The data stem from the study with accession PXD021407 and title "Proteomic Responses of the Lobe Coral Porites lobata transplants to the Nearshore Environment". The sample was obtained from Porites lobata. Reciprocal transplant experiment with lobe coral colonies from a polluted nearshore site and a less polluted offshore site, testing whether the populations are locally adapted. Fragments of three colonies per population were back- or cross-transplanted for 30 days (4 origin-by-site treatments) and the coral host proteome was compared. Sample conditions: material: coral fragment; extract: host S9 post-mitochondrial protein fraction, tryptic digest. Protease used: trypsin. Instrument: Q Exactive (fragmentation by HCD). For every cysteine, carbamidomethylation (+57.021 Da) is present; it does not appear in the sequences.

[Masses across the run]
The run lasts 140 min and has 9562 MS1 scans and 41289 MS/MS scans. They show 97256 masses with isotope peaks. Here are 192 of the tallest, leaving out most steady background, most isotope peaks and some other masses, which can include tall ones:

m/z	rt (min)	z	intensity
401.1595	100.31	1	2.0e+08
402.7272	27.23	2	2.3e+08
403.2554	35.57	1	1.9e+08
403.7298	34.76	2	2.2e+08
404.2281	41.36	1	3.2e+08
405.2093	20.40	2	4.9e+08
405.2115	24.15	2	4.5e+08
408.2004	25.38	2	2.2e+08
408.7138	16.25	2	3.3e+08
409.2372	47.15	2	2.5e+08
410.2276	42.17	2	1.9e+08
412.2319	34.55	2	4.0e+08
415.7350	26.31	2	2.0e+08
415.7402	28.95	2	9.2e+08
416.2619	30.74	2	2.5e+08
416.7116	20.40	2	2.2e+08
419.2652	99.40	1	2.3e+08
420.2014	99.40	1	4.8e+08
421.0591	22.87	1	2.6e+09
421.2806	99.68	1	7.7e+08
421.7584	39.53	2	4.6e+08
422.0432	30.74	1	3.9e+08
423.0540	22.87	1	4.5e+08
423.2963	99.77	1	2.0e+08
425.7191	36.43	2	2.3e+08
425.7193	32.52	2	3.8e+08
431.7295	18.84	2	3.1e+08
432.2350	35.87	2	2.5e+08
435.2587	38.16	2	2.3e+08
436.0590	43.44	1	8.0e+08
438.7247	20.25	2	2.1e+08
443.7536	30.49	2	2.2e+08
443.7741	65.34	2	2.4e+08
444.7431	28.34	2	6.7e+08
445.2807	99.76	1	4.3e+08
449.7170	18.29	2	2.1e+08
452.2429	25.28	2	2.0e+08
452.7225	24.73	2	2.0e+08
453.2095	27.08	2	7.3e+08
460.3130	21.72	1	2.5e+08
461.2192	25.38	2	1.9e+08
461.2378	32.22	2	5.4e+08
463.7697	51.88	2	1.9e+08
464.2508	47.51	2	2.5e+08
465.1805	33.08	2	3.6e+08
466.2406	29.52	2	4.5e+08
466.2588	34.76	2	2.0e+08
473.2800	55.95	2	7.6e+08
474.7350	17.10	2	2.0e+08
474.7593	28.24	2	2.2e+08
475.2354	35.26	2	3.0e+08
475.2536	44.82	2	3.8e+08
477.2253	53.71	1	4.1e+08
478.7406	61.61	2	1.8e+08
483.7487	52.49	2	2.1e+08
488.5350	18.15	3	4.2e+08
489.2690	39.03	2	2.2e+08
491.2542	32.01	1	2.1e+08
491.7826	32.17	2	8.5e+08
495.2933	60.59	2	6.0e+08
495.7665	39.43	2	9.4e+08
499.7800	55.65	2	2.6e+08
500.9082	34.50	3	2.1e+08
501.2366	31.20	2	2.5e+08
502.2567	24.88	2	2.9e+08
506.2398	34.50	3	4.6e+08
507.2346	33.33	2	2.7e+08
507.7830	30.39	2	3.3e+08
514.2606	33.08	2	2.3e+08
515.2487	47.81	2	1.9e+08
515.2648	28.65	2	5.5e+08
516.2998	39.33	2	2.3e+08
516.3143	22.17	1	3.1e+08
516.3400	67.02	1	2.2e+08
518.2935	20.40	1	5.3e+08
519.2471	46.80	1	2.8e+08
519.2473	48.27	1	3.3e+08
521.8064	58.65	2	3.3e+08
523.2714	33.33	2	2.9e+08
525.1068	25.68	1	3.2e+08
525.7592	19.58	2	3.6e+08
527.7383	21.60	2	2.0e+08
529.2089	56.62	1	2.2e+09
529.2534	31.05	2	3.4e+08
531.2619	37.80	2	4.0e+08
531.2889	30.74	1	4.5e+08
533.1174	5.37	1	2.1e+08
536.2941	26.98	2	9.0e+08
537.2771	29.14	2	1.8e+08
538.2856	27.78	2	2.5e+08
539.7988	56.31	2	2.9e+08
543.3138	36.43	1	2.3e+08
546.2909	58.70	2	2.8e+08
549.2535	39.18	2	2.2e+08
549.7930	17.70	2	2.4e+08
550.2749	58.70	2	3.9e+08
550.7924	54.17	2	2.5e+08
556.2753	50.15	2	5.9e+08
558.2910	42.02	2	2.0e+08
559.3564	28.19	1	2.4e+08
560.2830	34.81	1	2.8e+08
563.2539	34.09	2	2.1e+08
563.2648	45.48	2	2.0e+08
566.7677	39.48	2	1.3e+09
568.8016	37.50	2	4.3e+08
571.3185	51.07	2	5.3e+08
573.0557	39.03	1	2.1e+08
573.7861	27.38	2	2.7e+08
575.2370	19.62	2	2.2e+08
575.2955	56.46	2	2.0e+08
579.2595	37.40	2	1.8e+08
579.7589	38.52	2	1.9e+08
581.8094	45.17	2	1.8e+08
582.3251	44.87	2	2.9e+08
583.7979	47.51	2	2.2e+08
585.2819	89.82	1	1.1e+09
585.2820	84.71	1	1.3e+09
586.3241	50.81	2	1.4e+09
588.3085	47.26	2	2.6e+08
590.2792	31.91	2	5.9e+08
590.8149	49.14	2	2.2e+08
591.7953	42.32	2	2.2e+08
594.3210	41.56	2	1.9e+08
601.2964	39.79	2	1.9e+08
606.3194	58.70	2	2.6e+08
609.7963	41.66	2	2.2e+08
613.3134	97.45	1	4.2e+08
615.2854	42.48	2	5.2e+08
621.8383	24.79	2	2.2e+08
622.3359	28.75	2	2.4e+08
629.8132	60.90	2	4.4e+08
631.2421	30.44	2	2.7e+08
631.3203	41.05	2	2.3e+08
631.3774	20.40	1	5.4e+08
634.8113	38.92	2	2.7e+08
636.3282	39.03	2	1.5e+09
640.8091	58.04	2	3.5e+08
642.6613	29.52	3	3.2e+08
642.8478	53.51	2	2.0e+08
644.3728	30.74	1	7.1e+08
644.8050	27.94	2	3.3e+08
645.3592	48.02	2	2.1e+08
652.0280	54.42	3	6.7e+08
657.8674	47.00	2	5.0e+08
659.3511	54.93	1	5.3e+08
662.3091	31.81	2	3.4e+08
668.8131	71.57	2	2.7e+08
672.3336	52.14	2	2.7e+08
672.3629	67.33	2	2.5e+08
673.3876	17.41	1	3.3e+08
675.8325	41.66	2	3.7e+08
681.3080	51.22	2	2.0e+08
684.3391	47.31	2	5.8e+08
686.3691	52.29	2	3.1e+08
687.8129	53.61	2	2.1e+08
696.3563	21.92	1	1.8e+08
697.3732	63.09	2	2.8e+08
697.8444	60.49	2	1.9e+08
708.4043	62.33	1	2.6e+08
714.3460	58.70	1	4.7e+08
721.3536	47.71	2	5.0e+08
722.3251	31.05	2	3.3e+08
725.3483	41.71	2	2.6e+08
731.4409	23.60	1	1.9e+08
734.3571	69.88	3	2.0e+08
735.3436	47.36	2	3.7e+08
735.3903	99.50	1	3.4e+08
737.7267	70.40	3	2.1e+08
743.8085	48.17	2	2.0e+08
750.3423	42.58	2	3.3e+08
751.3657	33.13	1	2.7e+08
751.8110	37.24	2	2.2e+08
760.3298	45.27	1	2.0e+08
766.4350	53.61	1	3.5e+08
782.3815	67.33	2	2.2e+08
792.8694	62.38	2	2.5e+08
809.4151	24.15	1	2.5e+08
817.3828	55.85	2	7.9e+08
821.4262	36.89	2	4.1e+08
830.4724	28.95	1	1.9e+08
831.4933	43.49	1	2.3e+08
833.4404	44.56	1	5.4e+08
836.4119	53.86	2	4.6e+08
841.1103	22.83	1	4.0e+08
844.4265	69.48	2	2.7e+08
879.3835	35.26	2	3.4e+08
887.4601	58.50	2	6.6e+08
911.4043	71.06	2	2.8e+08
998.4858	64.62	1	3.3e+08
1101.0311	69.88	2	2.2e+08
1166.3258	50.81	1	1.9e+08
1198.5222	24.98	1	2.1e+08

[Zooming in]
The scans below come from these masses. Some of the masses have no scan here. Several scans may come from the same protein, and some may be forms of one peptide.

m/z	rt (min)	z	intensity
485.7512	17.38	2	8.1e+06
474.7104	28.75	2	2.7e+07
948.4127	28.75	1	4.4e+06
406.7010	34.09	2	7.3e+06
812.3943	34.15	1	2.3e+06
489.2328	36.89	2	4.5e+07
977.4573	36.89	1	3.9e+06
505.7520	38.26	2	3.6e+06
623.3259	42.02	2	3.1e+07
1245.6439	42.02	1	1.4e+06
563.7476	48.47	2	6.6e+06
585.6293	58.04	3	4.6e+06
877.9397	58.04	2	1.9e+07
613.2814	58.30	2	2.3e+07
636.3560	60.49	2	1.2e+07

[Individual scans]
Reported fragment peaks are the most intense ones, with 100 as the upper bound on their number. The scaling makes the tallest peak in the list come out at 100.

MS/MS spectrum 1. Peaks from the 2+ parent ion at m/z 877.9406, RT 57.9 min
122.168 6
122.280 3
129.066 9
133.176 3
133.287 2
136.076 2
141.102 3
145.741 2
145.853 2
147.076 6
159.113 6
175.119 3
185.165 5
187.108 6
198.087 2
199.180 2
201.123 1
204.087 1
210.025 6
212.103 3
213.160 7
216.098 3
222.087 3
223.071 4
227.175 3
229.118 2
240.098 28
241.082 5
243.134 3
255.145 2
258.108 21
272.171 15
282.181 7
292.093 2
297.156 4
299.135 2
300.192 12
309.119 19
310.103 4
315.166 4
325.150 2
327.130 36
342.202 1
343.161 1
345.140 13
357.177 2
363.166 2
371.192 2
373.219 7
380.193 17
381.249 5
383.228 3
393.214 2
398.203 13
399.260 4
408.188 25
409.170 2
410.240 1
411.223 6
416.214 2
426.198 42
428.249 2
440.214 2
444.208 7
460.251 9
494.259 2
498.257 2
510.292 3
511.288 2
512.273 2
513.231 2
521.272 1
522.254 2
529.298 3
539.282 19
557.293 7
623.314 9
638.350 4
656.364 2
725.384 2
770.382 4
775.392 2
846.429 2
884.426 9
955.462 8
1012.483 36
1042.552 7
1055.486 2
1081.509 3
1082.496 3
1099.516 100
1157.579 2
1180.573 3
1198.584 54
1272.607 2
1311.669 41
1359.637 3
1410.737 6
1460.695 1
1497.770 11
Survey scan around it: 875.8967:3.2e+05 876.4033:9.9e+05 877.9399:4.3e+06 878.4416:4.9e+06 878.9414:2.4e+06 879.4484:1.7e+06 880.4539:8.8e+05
Fragment assignments: int. GA (129.066); Imm-Y (136.076); int. SV-28 (159.113); y(1) (175.119); int. VL-28 (185.165); int. SV (187.108); int. QS-18 (198.087); int. VL (213.160); int. QS (216.098); b(2)-18 (240.098); b(2)-17 (241.082); y(2)-17 (255.145); b(2) (258.108); y(2) (272.171); int. SVL-18 (282.181); int. QSV-18 (297.156); int. SVL (300.192); int. QSV (315.166); b(3)-18 (327.130); b(3) (345.140); y(3) (373.219); int. SVLV (399.260); a(4) (416.214); b(4)-18 (426.198); int. QSVL (428.249); b(4) (444.208); y(4) (460.251); a(5) (529.298); b(5)-18 (539.282); b(5) (557.293); y(5) (623.314); b(6)-18 (638.350); b(6) (656.364); b(7)-18 (725.384); y(6) (770.382); y(7) (884.426); y(8) (955.462); y(9) (1012.483); y(10)-18 (1081.509); y(10)-17 (1082.496); y(10) (1099.516); y(11)-18 (1180.573); y(11) (1198.584); y(12) (1311.669); y(13) (1410.737); y(14) (1497.770)
What it could be:
  EQSVLVSGANFYSTPR	0.99
From: Peptidase S9 prolyl oligopeptidase catalytic domain-containing protein (PLOB_00029391, A0ABN8NVU3)

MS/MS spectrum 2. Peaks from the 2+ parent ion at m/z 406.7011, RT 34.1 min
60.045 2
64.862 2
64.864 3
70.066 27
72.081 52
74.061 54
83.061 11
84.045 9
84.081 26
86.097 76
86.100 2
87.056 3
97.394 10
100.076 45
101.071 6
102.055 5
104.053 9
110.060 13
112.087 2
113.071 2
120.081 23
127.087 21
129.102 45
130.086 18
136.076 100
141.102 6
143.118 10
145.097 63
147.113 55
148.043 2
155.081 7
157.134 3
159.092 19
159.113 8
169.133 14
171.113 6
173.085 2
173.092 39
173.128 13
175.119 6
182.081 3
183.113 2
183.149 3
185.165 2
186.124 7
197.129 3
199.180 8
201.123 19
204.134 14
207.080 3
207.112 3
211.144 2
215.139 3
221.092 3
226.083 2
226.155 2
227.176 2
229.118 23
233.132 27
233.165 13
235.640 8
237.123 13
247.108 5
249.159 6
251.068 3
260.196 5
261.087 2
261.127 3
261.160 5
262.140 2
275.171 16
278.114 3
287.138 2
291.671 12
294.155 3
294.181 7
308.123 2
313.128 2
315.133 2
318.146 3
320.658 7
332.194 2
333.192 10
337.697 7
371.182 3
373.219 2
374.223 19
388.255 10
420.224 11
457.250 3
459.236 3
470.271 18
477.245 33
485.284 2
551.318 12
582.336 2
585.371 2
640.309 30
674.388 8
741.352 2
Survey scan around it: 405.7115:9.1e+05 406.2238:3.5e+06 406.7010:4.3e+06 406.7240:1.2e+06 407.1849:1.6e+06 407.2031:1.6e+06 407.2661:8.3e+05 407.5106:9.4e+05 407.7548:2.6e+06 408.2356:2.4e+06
Fragment assignments: Imm-S (60.045); Imm-T (74.061); Imm-K-17 (84.081); y(1)-18 (129.102); y(1)-17 (130.086); Imm-Y (136.076); a(2) (145.097); y(1) (147.113); b(2)-18 (155.081); Imm-W (159.092); b(2) (173.092); int. YGS (308.123); b(3)-18 (318.146); y(5)^2 (320.658); y(2) (333.192); y(6)^2 (371.182); y(3) (420.224); y(4)-18 (459.236); y(4) (477.245); y(5) (640.309); y(6) (741.352)
What it could be:
  ATYGSWK	0.99
From: Peptidase S9 prolyl oligopeptidase catalytic domain-containing protein (PLOB_00029391, A0ABN8NVU3)

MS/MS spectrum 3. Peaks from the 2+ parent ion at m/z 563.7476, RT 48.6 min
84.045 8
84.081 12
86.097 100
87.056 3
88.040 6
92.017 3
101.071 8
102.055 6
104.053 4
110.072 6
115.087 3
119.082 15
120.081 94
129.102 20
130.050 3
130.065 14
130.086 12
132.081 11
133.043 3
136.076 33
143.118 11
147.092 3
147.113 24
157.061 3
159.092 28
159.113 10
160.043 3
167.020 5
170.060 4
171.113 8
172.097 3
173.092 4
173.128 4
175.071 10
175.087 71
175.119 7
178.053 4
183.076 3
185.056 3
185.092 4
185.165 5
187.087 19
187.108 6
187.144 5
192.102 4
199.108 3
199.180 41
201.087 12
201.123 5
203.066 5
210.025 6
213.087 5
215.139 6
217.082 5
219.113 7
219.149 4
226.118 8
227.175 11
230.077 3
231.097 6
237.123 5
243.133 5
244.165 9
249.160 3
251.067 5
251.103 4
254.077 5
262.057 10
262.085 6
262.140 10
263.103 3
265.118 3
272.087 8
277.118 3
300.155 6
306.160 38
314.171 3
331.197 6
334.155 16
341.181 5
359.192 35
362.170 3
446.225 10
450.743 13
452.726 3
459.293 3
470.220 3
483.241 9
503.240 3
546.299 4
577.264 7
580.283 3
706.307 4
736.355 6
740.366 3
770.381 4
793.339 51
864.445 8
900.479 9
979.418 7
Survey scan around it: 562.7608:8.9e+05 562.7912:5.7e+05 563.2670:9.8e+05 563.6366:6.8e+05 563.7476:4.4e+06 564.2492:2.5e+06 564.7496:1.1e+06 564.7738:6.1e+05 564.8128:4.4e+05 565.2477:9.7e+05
Fragment assignments: Imm-E-18 (84.045); Imm-K-17 (84.081); Imm-D (88.040); Imm-E (102.055); Imm-M (104.053); Imm-F (120.081); y(1)-18 (129.102); y(1)-17 (130.086); y(1) (147.113); Imm-W (159.092); y(2) (262.140); a(2) (306.160); b(2) (334.155); y(3)-18 (341.181); y(3) (359.192); y(4) (446.225); y(5) (577.264); y(6) (706.307); y(7) (793.339); y(8) (979.418)
What it could be:
  FWSEMSPDK	0.99
From: Peptidase S9 prolyl oligopeptidase catalytic domain-containing protein (PLOB_00029391, A0ABN8NVU3)

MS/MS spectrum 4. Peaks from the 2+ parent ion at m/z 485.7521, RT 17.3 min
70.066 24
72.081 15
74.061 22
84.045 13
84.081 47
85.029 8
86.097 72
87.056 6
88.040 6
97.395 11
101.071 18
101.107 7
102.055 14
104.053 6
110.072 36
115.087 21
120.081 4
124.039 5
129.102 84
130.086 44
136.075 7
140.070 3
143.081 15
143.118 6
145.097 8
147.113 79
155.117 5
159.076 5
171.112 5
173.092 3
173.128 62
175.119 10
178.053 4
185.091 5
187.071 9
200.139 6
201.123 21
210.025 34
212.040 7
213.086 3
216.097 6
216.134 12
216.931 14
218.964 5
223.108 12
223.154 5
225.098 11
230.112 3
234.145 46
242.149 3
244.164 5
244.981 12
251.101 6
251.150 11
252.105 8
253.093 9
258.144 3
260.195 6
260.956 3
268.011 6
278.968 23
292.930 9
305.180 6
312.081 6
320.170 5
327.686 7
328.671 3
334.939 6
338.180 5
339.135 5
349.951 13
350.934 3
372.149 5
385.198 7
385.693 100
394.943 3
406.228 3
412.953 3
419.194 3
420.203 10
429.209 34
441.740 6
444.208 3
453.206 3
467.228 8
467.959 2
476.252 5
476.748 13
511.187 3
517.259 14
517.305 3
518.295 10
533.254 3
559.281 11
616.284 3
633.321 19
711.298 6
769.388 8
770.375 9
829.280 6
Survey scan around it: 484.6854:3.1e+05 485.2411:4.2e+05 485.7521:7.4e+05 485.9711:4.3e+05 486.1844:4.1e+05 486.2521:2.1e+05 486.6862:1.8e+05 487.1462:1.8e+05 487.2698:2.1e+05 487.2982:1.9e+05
Fragment assignments: Imm-K-17 (84.081); Imm-L/I (86.097); Imm-N (87.056); Imm-D (88.040); Imm-K (101.107); Imm-H (110.072); y(1)-18 (129.102); y(1)-17 (130.086); y(1) (147.113); a(2) (173.128); b(2) (201.123); int. SH (225.098); int. HD (253.093); y(2) (260.195); b(3)-18 (320.170); b(3) (338.180); y(7)^2 (385.693); y(8)-18^2 (420.203); y(8)^2 (429.209); b(4) (453.206); parent-18^2 (476.748); y(5) (518.295); y(6)-17 (616.284); y(6) (633.321); b(7) (711.298); y(7) (770.375)
What it could be:
  LSHDGNSLK	0.99
From: Peptidase S9 prolyl oligopeptidase catalytic domain-containing protein (PLOB_00029391, A0ABN8NVU3)

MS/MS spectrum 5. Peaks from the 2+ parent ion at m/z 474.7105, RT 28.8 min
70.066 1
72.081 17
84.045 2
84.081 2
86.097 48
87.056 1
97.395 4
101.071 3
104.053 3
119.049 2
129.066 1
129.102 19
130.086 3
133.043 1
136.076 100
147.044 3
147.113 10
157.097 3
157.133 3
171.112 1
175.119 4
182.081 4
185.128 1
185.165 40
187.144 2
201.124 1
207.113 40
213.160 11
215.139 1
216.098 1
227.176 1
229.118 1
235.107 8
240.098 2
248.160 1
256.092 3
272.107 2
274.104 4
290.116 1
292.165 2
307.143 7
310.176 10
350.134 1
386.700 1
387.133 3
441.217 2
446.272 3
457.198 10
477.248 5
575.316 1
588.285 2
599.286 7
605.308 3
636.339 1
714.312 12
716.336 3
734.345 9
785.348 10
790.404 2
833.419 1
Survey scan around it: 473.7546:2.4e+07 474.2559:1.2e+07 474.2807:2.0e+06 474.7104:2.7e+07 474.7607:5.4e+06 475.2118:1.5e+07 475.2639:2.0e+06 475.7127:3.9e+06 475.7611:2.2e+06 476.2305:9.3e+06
Fragment assignments: Imm-K-17 (84.081); Imm-M (104.053); y(1)-18 (129.102); y(1)-17 (130.086); Imm-Y (136.076); y(1) (147.113); a(2) (207.113); b(2) (235.107); int. DGT-18 (256.092); int. GTM-18 (272.107); int. DGT (274.104); int. GTM (290.116); y(2)-18 (292.165); y(2) (310.176); b(3) (350.134); y(3) (441.217); y(5) (599.286); y(6) (714.312); y(7) (785.348)
What it could be:
  YADGTMYK	0.90
From: Peptidase S9 prolyl oligopeptidase catalytic domain-containing protein (PLOB_00029391, A0ABN8NVU3)

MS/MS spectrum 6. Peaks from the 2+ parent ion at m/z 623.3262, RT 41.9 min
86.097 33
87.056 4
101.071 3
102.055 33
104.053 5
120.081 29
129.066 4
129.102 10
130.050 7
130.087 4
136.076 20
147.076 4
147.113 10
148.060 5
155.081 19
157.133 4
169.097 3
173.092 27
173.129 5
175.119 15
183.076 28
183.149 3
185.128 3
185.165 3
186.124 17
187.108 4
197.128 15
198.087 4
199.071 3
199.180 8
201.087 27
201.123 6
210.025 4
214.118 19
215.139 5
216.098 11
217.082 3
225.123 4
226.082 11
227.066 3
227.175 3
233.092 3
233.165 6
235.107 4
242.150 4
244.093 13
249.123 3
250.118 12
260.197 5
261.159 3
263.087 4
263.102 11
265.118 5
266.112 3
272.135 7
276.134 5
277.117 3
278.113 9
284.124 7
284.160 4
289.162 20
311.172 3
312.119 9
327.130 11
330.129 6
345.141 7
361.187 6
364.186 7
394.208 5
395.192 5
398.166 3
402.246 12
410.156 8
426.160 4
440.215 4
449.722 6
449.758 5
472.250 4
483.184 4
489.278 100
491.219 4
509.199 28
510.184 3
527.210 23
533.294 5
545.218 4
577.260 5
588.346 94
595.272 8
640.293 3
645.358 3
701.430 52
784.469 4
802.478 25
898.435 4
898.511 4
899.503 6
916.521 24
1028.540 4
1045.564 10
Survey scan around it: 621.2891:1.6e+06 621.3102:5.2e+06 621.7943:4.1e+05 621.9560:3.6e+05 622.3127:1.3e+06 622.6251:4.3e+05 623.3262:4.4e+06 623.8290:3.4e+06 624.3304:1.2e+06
Fragment assignments: Imm-L/I (86.097); Imm-N (87.056); a(1) (102.055); int. VS-18 (169.097); a(2) (173.092); int. SI-28 (173.129); y(1) (175.119); b(2)-18 (183.076); int. VS (187.108); int. TL-18 (197.128); int. NT-18 (198.087); b(2) (201.087); int. SI (201.123); int. TL (215.139); int. NT (216.098); int. EN-18 (226.082); int. EN (244.093); y(2)-17 (272.135); y(2) (289.162); b(3)-18 (312.119); int. ENT-18 (327.130); b(3) (330.129); int. ENT (345.141); y(3) (402.246); b(4)-18 (426.160); y(8)-18^2 (449.758); y(4)-17 (472.250); y(4) (489.278); b(5)-18 (527.210); b(5) (545.218); y(5) (588.346); b(6)-18 (640.293); y(6) (701.430); y(7)-18 (784.469); y(7) (802.478); y(8)-18 (898.511); y(8)-17 (899.503); y(8) (916.521); y(9)-17 (1028.540); y(9) (1045.564)
What it could be:
  EAENTLVSINR	0.99
From: Peptidase S9 prolyl oligopeptidase catalytic domain-containing protein (PLOB_00029391, A0ABN8NVU3)

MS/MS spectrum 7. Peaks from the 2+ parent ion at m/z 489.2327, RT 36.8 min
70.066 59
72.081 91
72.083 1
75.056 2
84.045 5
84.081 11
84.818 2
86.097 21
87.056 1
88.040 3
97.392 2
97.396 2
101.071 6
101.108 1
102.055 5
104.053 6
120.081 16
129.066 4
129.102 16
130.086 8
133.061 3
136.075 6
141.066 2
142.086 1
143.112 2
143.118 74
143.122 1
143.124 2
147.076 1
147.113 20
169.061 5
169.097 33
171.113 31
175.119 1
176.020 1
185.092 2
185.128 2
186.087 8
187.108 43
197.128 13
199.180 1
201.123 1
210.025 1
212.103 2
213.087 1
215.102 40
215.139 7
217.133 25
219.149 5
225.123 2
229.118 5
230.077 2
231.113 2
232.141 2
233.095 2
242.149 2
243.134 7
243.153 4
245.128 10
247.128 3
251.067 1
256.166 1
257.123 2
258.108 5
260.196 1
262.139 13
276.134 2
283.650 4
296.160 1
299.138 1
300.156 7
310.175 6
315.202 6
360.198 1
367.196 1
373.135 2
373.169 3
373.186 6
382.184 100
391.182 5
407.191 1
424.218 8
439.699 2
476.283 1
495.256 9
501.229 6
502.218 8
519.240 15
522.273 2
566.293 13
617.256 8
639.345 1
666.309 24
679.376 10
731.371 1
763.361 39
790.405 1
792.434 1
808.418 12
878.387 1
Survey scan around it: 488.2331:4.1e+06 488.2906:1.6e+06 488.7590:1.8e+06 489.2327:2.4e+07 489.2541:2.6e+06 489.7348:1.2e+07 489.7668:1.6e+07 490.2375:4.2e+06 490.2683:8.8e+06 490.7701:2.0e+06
Fragment assignments: Imm-P (70.066); Imm-V (72.081); Imm-E-18 (84.045); Imm-K-17 (84.081); Imm-D (88.040); Imm-Q (101.071); Imm-K (101.108); Imm-E (102.055); Imm-F (120.081); y(1)-18 (129.102); y(1)-17 (130.086); y(1) (147.113); int. DP-28 (185.092); a(2) (187.108); int. DP (213.087); b(2) (215.102); int. PF-28 (217.133); int. PF (245.128); int. QE (258.108); y(2) (262.139); int. FQ (276.134); int. QED (373.135); y(3)-18 (373.169); int. PFQ (373.186); y(6)^2 (382.184); y(3) (391.182); y(7)^2 (439.699); y(4)-18 (501.229); y(4)-17 (502.218); y(4) (519.240); int. PFQED (617.256); y(5) (666.309); y(6) (763.361); y(7) (878.387)
What it could be:
  VDPFQEDK	0.99
From: Peptidase S9 prolyl oligopeptidase catalytic domain-containing protein (PLOB_00029391, A0ABN8NVU3)
Probable second peptide in the scan: AVELAANYK (2+, m/z 489.77): b(2) (171.113); b(3) (300.156); y(2) (310.175); y(3) (424.218); y(4) (495.256); y(5) (566.293); y(6) (679.376); y(7) (808.418)

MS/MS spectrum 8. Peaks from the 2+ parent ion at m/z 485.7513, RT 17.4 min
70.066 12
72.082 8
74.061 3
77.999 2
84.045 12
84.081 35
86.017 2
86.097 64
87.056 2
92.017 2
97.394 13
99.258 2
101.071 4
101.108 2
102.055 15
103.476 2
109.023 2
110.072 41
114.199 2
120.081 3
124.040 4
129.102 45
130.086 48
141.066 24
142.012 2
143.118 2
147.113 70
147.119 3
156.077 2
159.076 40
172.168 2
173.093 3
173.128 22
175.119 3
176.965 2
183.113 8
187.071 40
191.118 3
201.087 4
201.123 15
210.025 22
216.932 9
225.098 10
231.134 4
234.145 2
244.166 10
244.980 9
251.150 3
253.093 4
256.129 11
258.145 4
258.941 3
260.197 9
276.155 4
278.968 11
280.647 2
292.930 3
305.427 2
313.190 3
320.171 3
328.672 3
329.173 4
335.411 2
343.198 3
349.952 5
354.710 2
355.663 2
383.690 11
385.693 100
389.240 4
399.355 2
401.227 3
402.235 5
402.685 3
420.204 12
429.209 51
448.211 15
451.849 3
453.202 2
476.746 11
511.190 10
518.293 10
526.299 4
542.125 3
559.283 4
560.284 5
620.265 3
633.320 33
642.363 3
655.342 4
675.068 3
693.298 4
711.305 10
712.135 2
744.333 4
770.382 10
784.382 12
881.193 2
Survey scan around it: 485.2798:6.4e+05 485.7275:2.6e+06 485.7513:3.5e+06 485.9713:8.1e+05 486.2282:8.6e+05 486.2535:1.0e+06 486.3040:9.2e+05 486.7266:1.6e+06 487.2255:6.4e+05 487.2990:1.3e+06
The same precursor as scan 4 and at about the same time. Recurring here: that scan's b(7), y(1), y(2), y(5), y(6), y(7), y(7)^2 and y(8)^2.
Fragment assignments: Imm-K-17 (84.081); Imm-L/I (86.097); Imm-N (87.056); Imm-K (101.108); Imm-H (110.072); y(1)-18 (129.102); y(1)-17 (130.086); y(1) (147.113); a(2) (173.128); b(2)-18 (183.113); b(2) (201.123); int. SH (225.098); int. HD (253.093); y(2) (260.197); b(3)-18 (320.171); y(7)^2 (385.693); y(8)-18^2 (420.204); y(8)^2 (429.209); parent-18^2 (476.746); y(5) (518.293); y(6) (633.320); b(7)-18 (693.298); b(7) (711.305); y(7) (770.382)
What it could be:
  LSHDGNSLK	0.99
From: Peptidase S9 prolyl oligopeptidase catalytic domain-containing protein (PLOB_00029391, A0ABN8NVU3)

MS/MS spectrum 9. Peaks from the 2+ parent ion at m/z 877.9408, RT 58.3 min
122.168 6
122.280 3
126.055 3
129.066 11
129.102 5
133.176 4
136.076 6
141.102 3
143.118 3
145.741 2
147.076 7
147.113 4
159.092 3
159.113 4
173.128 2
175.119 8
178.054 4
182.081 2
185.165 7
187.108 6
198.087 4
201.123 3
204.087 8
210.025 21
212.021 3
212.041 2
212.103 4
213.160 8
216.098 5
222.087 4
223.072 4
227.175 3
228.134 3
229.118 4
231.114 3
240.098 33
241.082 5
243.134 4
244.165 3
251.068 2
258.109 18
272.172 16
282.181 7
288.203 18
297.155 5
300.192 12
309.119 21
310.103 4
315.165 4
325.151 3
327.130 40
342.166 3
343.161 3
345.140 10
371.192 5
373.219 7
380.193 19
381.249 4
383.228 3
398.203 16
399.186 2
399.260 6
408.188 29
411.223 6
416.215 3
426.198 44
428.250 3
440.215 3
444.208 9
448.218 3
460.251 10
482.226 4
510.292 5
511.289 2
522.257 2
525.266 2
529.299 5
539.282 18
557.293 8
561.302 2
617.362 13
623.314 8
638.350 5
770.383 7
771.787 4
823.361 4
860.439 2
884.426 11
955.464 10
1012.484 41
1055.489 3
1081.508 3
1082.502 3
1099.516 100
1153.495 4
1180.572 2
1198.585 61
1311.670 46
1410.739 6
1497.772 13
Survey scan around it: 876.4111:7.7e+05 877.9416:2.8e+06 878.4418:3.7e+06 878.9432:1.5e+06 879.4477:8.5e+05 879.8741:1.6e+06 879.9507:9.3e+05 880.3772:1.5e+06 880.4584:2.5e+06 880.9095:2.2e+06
The same precursor as scan 1 and at about the same time. Shared peaks include that scan's y(7), y(8), y(9), y(10), y(11), y(12), y(13) and y(14).
Fragment assignments: int. GA (129.066); Imm-Y (136.076); int. SV-28 (159.113); y(1) (175.119); int. VL-28 (185.165); int. SV (187.108); int. QS-18 (198.087); int. VL (213.160); int. QS (216.098); b(2)-18 (240.098); b(2)-17 (241.082); b(2) (258.109); y(2) (272.172); int. SVL-18 (282.181); int. QSV-18 (297.155); int. SVL (300.192); int. QSV (315.165); b(3)-18 (327.130); b(3) (345.140); y(3) (373.219); int. SVLV (399.260); a(4) (416.215); b(4)-18 (426.198); int. QSVL (428.250); b(4) (444.208); y(4) (460.251); a(5) (529.299); b(5)-18 (539.282); b(5) (557.293); y(5) (623.314); b(6)-18 (638.350); y(6) (770.383); y(7) (884.426); y(8) (955.464); y(9) (1012.484); y(10)-18 (1081.508); y(10)-18 isotope (1082.502); y(10) (1099.516); y(11)-18 (1180.572); y(11) (1198.585); y(12) (1311.670); y(13) (1410.739); y(14) (1497.772)
What it could be:
  EQSVLVSGANFYSTPR	0.99
From: Peptidase S9 prolyl oligopeptidase catalytic domain-containing protein (PLOB_00029391, A0ABN8NVU3)

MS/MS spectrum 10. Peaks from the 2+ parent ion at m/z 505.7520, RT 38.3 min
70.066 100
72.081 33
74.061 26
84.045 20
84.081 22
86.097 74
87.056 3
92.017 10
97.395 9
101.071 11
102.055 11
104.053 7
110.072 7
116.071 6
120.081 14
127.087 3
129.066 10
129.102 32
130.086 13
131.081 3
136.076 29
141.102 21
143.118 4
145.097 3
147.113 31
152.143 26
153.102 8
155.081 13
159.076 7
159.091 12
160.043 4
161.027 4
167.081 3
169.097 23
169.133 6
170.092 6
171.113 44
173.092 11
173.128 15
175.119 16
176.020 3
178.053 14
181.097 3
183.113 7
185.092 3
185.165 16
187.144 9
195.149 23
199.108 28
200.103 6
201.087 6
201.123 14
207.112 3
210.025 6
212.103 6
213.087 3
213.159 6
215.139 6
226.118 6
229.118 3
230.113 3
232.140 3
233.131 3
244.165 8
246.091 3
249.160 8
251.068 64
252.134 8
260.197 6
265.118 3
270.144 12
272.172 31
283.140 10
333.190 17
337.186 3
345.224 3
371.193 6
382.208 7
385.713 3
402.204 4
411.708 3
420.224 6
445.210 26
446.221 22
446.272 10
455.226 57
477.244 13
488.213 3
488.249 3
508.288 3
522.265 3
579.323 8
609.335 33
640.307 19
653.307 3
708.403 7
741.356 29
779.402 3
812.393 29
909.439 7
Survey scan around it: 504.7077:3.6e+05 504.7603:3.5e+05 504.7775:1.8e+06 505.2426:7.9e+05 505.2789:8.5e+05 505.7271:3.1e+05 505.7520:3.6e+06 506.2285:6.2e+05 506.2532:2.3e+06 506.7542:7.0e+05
Against scan 2, the neutral mass is about 198.10 Da heavier. Recurring here: scan 2's y(1), y(2), y(3), y(4), y(5) and y(6). Moved by the same mass: scan 2's b(2) to 371.193 (b(4) here).
Fragment assignments: Imm-P (70.066); a(1) (74.061); Imm-K-17 (84.081); y(1)-18 (129.102); y(1)-17 (130.086); Imm-Y (136.076); y(1) (147.113); Imm-W (159.091); a(2) (171.113); b(2)-18 (181.097); b(2) (199.108); b(3)-18 (252.134); b(3) (270.144); y(2) (333.190); b(4) (371.193); y(3) (420.224); y(8)-18^2 (446.221); y(8)^2 (455.226); y(4) (477.244); y(5) (640.307); y(6) (741.356); y(7) (812.393); y(8) (909.439)
What it could be:
  TPATYGSWK	0.99
From: Peptidase S9 prolyl oligopeptidase catalytic domain-containing protein (PLOB_00029391, A0ABN8NVU3)

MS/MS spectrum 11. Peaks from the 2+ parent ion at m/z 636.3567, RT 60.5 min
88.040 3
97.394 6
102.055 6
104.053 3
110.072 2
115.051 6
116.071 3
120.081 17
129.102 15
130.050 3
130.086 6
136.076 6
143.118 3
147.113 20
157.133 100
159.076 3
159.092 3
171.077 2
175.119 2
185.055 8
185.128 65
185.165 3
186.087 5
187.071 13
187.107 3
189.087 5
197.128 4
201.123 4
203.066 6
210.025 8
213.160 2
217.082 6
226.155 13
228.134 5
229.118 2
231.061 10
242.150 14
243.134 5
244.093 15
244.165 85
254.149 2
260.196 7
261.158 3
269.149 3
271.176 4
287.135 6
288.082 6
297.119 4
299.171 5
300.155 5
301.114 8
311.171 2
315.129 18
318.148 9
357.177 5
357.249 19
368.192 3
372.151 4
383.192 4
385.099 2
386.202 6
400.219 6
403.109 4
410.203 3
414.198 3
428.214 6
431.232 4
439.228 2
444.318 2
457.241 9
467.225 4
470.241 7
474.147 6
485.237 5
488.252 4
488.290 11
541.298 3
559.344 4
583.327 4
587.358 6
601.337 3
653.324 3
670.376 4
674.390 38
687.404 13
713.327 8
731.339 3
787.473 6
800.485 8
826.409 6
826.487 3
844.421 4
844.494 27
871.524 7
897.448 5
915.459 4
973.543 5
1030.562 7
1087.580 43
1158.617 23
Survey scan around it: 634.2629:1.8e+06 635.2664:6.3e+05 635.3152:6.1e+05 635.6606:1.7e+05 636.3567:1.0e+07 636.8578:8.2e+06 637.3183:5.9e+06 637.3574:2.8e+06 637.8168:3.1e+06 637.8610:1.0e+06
Fragment assignments: Imm-E (102.055); Imm-M (104.053); int. GG (115.051); y(1)-18 (129.102); y(1)-17 (130.086); y(1) (147.113); a(2) (157.133); int. GE-28 (159.076); b(2) (185.128); int. AGG (186.087); int. GE (187.071); int. SV (187.107); int. IS (201.123); y(2)-18 (226.155); b(3) (242.150); int. GGE (244.093); y(2) (244.165); a(4) (271.176); b(4) (299.171); int. EGI (300.155); int. GGEG (301.114); int. AGGE (315.129); int. SVM (318.148); int. GEGI (357.177); y(3) (357.249); a(5) (400.219); b(5)-18 (410.203); b(5) (428.214); int. ISVM (431.232); a(6) (457.241); b(6)-18 (467.225); b(6) (485.237); y(4) (488.290); y(5) (587.358); y(6) (674.390); y(7) (787.473); y(8)-18 (826.487); y(8) (844.494); b(10)-18 (897.448); b(10) (915.459); y(9) (973.543); y(10) (1030.562); y(11) (1087.580); y(12) (1158.617)
What it could be:
  IAGGEGISVMLPK	0.99
From: Peptidase S9 prolyl oligopeptidase catalytic domain-containing protein (PLOB_00029391, A0ABN8NVU3)

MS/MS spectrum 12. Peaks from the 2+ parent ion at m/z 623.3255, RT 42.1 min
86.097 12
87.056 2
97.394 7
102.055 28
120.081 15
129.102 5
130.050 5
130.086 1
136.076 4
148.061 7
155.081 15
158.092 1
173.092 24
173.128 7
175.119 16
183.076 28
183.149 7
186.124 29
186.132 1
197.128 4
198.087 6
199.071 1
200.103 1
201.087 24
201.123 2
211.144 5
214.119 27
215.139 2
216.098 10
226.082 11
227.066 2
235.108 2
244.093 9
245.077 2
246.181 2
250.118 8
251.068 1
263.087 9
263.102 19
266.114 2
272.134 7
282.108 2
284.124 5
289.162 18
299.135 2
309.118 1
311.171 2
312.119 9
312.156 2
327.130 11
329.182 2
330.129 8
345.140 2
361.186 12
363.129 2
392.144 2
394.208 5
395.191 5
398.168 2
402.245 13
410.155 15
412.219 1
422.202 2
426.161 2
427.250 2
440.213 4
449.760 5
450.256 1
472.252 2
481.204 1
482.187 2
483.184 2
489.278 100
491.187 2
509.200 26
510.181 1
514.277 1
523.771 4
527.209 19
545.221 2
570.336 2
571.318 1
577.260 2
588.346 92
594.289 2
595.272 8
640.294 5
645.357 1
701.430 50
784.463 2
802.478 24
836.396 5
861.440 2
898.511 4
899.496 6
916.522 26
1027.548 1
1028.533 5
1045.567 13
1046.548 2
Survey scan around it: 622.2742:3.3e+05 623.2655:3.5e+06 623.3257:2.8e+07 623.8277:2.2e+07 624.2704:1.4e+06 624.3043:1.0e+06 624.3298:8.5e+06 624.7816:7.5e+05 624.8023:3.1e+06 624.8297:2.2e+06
Same precursor as scan 6 and at about the same time. Shared peaks include scan 6's y(2), y(3), y(4), y(5), y(6), y(7), y(8) and y(9).
Fragment assignments: Imm-L/I (86.097); Imm-N (87.056); a(1) (102.055); y(1)-17 (158.092); a(2) (173.092); int. SI-28 (173.128); y(1) (175.119); b(2)-18 (183.076); int. TL-18 (197.128); int. NT-18 (198.087); b(2) (201.087); int. SI (201.123); int. TL (215.139); int. NT (216.098); int. EN-18 (226.082); int. EN (244.093); y(2)-17 (272.134); y(2) (289.162); int. NTL-18 (311.171); b(3)-18 (312.119); int. ENT-18 (327.130); int. NTL (329.182); b(3) (330.129); int. ENT (345.140); y(3) (402.245); b(4)-18 (426.161); y(8)-18^2 (449.760); y(8)-17^2 (450.256); y(4)-17 (472.252); y(4) (489.278); y(9)-18^2 (514.277); b(5)-18 (527.209); b(5) (545.221); y(5)-18 (570.336); y(5)-17 (571.318); y(5) (588.346); b(6)-18 (640.294); y(6) (701.430); y(7)-18 (784.463); y(7) (802.478); y(8)-18 (898.511); y(8)-17 (899.496); y(8) (916.522); y(9)-18 (1027.548); y(9)-17 (1028.533); y(9) (1045.567)
What it could be:
  EAENTLVSINR	0.99
From: Peptidase S9 prolyl oligopeptidase catalytic domain-containing protein (PLOB_00029391, A0ABN8NVU3)

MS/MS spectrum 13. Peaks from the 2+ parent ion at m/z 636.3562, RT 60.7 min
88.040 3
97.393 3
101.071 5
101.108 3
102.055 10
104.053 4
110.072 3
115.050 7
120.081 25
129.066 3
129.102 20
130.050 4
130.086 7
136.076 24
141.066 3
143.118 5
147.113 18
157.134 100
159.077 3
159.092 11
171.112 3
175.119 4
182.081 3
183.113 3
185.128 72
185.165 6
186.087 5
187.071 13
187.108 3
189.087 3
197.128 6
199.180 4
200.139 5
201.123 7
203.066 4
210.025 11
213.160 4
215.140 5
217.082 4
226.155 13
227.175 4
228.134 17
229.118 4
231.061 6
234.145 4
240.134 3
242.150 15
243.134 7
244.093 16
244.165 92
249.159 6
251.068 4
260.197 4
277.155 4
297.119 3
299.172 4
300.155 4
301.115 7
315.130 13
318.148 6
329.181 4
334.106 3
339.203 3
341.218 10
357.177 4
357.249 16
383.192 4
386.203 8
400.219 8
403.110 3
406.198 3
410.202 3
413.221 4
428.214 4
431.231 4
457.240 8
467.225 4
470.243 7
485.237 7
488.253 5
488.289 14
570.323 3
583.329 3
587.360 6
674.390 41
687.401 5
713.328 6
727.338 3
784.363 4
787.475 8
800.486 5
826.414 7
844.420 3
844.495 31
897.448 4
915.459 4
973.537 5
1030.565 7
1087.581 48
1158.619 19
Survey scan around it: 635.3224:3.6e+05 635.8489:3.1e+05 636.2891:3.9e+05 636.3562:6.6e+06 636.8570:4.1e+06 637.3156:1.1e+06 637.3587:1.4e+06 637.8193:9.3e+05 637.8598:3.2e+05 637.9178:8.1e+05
The same precursor as scan 11 and at about the same time. The peaks in common include scan 11's y(5), y(6), y(7), y(8), y(9), y(10), y(11) and y(12).
Fragment assignments: int. AG-28 (101.071); Imm-K (101.108); Imm-E (102.055); Imm-M (104.053); int. GG (115.050); int. AG (129.066); y(1)-18 (129.102); y(1)-17 (130.086); int. GI-28 (143.118); y(1) (147.113); a(2) (157.134); int. GE-28 (159.077); int. GI (171.112); int. IS-18 (183.113); b(2) (185.128); int. AGG (186.087); int. GE (187.071); int. SV (187.108); int. IS (201.123); y(2)-18 (226.155); b(3) (242.150); int. GGE (244.093); y(2) (244.165); b(4) (299.172); int. EGI (300.155); int. GGEG (301.115); int. AGGE (315.130); int. SVM (318.148); int. GEGI (357.177); y(3) (357.249); a(5) (400.219); b(5)-18 (410.202); b(5) (428.214); int. ISVM (431.231); a(6) (457.240); b(6)-18 (467.225); b(6) (485.237); y(4) (488.289); y(5) (587.360); y(6) (674.390); y(7) (787.475); y(8) (844.495); b(10)-18 (897.448); b(10) (915.459); y(9) (973.537); y(10) (1030.565); y(11) (1087.581); y(12) (1158.619)
What it could be:
  IAGGEGISVMLPK	0.99
From: Peptidase S9 prolyl oligopeptidase catalytic domain-containing protein (PLOB_00029391, A0ABN8NVU3)

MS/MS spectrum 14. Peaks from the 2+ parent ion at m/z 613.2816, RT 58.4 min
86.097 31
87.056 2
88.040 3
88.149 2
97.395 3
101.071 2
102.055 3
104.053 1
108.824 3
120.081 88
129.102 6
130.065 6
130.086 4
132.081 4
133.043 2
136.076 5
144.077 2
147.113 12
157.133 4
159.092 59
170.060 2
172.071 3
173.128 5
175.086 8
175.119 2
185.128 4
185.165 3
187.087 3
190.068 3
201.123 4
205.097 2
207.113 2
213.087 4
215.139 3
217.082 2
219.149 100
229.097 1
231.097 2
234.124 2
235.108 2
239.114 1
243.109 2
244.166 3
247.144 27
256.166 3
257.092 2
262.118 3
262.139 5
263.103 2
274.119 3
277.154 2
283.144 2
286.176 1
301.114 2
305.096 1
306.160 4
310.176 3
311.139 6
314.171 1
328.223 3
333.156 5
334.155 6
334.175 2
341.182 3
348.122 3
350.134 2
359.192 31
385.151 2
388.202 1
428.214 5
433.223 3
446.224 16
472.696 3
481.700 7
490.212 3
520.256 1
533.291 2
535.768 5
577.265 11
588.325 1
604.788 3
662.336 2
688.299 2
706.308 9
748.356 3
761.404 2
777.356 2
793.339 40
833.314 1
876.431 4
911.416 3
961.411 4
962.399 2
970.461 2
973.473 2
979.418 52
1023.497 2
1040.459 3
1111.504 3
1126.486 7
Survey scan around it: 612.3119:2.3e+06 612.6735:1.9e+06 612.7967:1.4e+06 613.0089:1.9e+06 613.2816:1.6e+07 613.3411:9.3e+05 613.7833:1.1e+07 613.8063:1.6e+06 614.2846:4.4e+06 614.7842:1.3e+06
Against scan 3, this peptide measures about 99.07 Da heavier. Recurring here: scan 3's y(1), y(2), y(3), y(4), y(5), y(6), y(7) and y(8). Shifted by that mass: that scan's b(2) to 433.223 (b(3) here).
Fragment assignments: Imm-D (88.040); Imm-E (102.055); Imm-M (104.053); Imm-F (120.081); y(1)-18 (129.102); y(1)-17 (130.086); y(1) (147.113); Imm-W (159.092); int. PD (213.087); int. SE (217.082); a(2) (219.149); b(2) (247.144); y(2) (262.139); int. WS (274.119); int. FW-28 (306.160); int. FW (334.155); y(3)-18 (341.182); int. SEM (348.122); y(3) (359.192); y(4)-18 (428.214); b(3) (433.223); y(4) (446.224); y(8)-17^2 (481.700); y(8)^2 (490.212); b(4) (520.256); y(5) (577.265); y(6)-18 (688.299); y(6) (706.308); y(7) (793.339); y(8)-18 (961.411); y(8)-17 (962.399); y(8) (979.418); y(9) (1126.486)
What it could be:
  VFWSEMSPDK	0.99
From: Peptidase S9 prolyl oligopeptidase catalytic domain-containing protein (PLOB_00029391, A0ABN8NVU3)

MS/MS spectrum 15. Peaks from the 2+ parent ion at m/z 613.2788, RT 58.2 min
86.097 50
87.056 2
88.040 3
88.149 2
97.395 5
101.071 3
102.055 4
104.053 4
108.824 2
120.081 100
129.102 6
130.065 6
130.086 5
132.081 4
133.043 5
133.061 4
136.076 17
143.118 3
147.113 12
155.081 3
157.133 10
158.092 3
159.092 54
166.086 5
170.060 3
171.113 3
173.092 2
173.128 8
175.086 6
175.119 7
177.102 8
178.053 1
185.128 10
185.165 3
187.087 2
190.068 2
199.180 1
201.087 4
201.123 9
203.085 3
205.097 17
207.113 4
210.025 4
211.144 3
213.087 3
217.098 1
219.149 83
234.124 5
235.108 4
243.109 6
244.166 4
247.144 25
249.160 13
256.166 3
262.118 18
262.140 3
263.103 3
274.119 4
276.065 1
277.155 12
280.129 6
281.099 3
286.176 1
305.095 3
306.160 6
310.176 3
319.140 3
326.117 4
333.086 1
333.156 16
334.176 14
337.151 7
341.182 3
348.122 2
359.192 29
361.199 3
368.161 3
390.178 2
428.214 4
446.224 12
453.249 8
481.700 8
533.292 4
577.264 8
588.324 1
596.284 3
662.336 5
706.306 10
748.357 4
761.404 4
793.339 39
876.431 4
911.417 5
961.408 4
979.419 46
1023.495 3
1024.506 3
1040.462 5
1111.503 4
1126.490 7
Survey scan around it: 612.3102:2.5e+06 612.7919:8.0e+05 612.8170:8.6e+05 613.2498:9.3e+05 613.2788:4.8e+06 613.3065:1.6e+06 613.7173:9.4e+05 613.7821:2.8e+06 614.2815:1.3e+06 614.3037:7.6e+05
The same precursor as scan 14 and at about the same time. Recurring here: scan 14's y(2), y(3), y(4), y(5), y(6), y(7), y(8) and y(9).
Fragment assignments: Imm-D (88.040); Imm-E (102.055); Imm-M (104.053); Imm-F (120.081); y(1)-18 (129.102); y(1)-17 (130.086); y(1) (147.113); Imm-W (159.092); int. PD (213.087); a(2) (219.149); b(2) (247.144); y(2) (262.140); int. WS (274.119); y(5)-18^2 (280.129); y(3)-18 (341.182); int. SEM (348.122); y(3) (359.192); y(4)-18 (428.214); y(4) (446.224); y(8)-17^2 (481.700); y(5) (577.264); y(6) (706.306); y(7) (793.339); y(8)-18 (961.408); y(8) (979.419); y(9) (1126.490)
What it could be:
  VFWSEMSPDK	0.90
From: Peptidase S9 prolyl oligopeptidase catalytic domain-containing protein (PLOB_00029391, A0ABN8NVU3)

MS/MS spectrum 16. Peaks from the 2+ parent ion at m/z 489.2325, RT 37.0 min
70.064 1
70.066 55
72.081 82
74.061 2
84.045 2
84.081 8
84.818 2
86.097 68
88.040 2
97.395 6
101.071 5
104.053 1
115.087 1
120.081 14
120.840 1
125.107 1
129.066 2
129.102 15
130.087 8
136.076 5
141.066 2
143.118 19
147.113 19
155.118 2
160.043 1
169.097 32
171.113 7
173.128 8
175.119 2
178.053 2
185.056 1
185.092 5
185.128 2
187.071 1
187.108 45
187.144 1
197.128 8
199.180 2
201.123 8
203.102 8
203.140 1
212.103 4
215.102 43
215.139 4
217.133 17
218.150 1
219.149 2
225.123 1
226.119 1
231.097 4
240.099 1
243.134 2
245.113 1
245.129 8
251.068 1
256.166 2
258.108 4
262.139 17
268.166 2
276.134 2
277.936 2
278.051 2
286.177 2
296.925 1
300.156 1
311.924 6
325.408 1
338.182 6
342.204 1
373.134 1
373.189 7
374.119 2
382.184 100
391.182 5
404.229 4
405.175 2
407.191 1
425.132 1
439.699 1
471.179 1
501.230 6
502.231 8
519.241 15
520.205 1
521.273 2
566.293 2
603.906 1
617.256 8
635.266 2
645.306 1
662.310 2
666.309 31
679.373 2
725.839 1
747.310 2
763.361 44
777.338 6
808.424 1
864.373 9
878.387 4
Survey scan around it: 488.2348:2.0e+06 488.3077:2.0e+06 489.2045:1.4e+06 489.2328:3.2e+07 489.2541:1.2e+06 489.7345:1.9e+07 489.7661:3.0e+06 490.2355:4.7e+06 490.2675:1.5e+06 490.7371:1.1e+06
The same precursor as scan 7 and at about the same time. Shared peaks include that scan's y(2), y(3), y(4), y(5), y(6), y(6)^2, y(7) and y(7)^2.
Fragment assignments: Imm-P (70.066); Imm-V (72.081); Imm-E-18 (84.045); Imm-K-17 (84.081); Imm-D (88.040); Imm-Q (101.071); Imm-F (120.081); y(1)-18 (129.102); y(1)-17 (130.087); y(1) (147.113); a(2) (187.108); b(2) (215.102); int. PF-28 (217.133); int. QE-18 (240.099); y(2)-17 (245.113); int. PF (245.129); int. QE (258.108); y(2) (262.139); int. FQ (276.134); int. QED (373.134); int. PFQ (373.189); y(6)^2 (382.184); y(3) (391.182); int. FQE (405.175); y(7)^2 (439.699); y(4)-18 (501.230); int. PFQE (502.231); y(4) (519.241); int. FQED (520.205); int. PFQED (617.256); y(5) (666.309); y(6) (763.361); y(7) (878.387)
What it could be:
  VDPFQEDK	0.99
From: Peptidase S9 prolyl oligopeptidase catalytic domain-containing protein (PLOB_00029391, A0ABN8NVU3)
Probable second peptide in the scan: AVELAANYK (2+, m/z 489.77): b(2) (171.113); b(3) (300.156); y(5) (566.293); y(6) (679.373); y(7) (808.424)

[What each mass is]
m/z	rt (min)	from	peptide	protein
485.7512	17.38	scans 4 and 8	LSHDGNSLK	Peptidase S9 prolyl oligopeptidase catalytic domain-containing protein (A0ABN8NVU3)
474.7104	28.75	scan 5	YADGTMYK	Peptidase S9 prolyl oligopeptidase catalytic domain-containing protein (A0ABN8NVU3)
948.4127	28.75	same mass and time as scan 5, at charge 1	YADGTMYK	Peptidase S9 prolyl oligopeptidase catalytic domain-containing protein (A0ABN8NVU3)
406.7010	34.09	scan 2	ATYGSWK	Peptidase S9 prolyl oligopeptidase catalytic domain-containing protein (A0ABN8NVU3)
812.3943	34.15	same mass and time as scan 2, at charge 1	ATYGSWK	Peptidase S9 prolyl oligopeptidase catalytic domain-containing protein (A0ABN8NVU3)
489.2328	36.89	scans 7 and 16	VDPFQEDK	Peptidase S9 prolyl oligopeptidase catalytic domain-containing protein (A0ABN8NVU3)
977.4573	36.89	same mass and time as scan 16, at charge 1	VDPFQEDK	Peptidase S9 prolyl oligopeptidase catalytic domain-containing protein (A0ABN8NVU3)
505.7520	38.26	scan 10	TPATYGSWK	Peptidase S9 prolyl oligopeptidase catalytic domain-containing protein (A0ABN8NVU3)
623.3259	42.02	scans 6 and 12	EAENTLVSINR	Peptidase S9 prolyl oligopeptidase catalytic domain-containing protein (A0ABN8NVU3)
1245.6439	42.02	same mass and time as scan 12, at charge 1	EAENTLVSINR	Peptidase S9 prolyl oligopeptidase catalytic domain-containing protein (A0ABN8NVU3)
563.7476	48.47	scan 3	FWSEMSPDK	Peptidase S9 prolyl oligopeptidase catalytic domain-containing protein (A0ABN8NVU3)
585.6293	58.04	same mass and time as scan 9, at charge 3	EQSVLVSGANFYSTPR	Peptidase S9 prolyl oligopeptidase catalytic domain-containing protein (A0ABN8NVU3)
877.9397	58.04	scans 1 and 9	EQSVLVSGANFYSTPR	Peptidase S9 prolyl oligopeptidase catalytic domain-containing protein (A0ABN8NVU3)
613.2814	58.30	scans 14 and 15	VFWSEMSPDK	Peptidase S9 prolyl oligopeptidase catalytic domain-containing protein (A0ABN8NVU3)
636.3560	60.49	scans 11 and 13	IAGGEGISVMLPK	Peptidase S9 prolyl oligopeptidase catalytic domain-containing protein (A0ABN8NVU3)

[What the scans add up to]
- Scans 1, 2, 3, 4, 5, 6, 7, 8, 9, 10, 11, 12, 13, 14, 15 and 16: 10 peptides of Peptidase S9 prolyl oligopeptidase catalytic domain-containing protein (PLOB_00029391, A0ABN8NVU3). These scans cover residues 4-12, 32-49, 127-134, 154-164, 168-183, 212-220 and 227-239 of its 662 residues.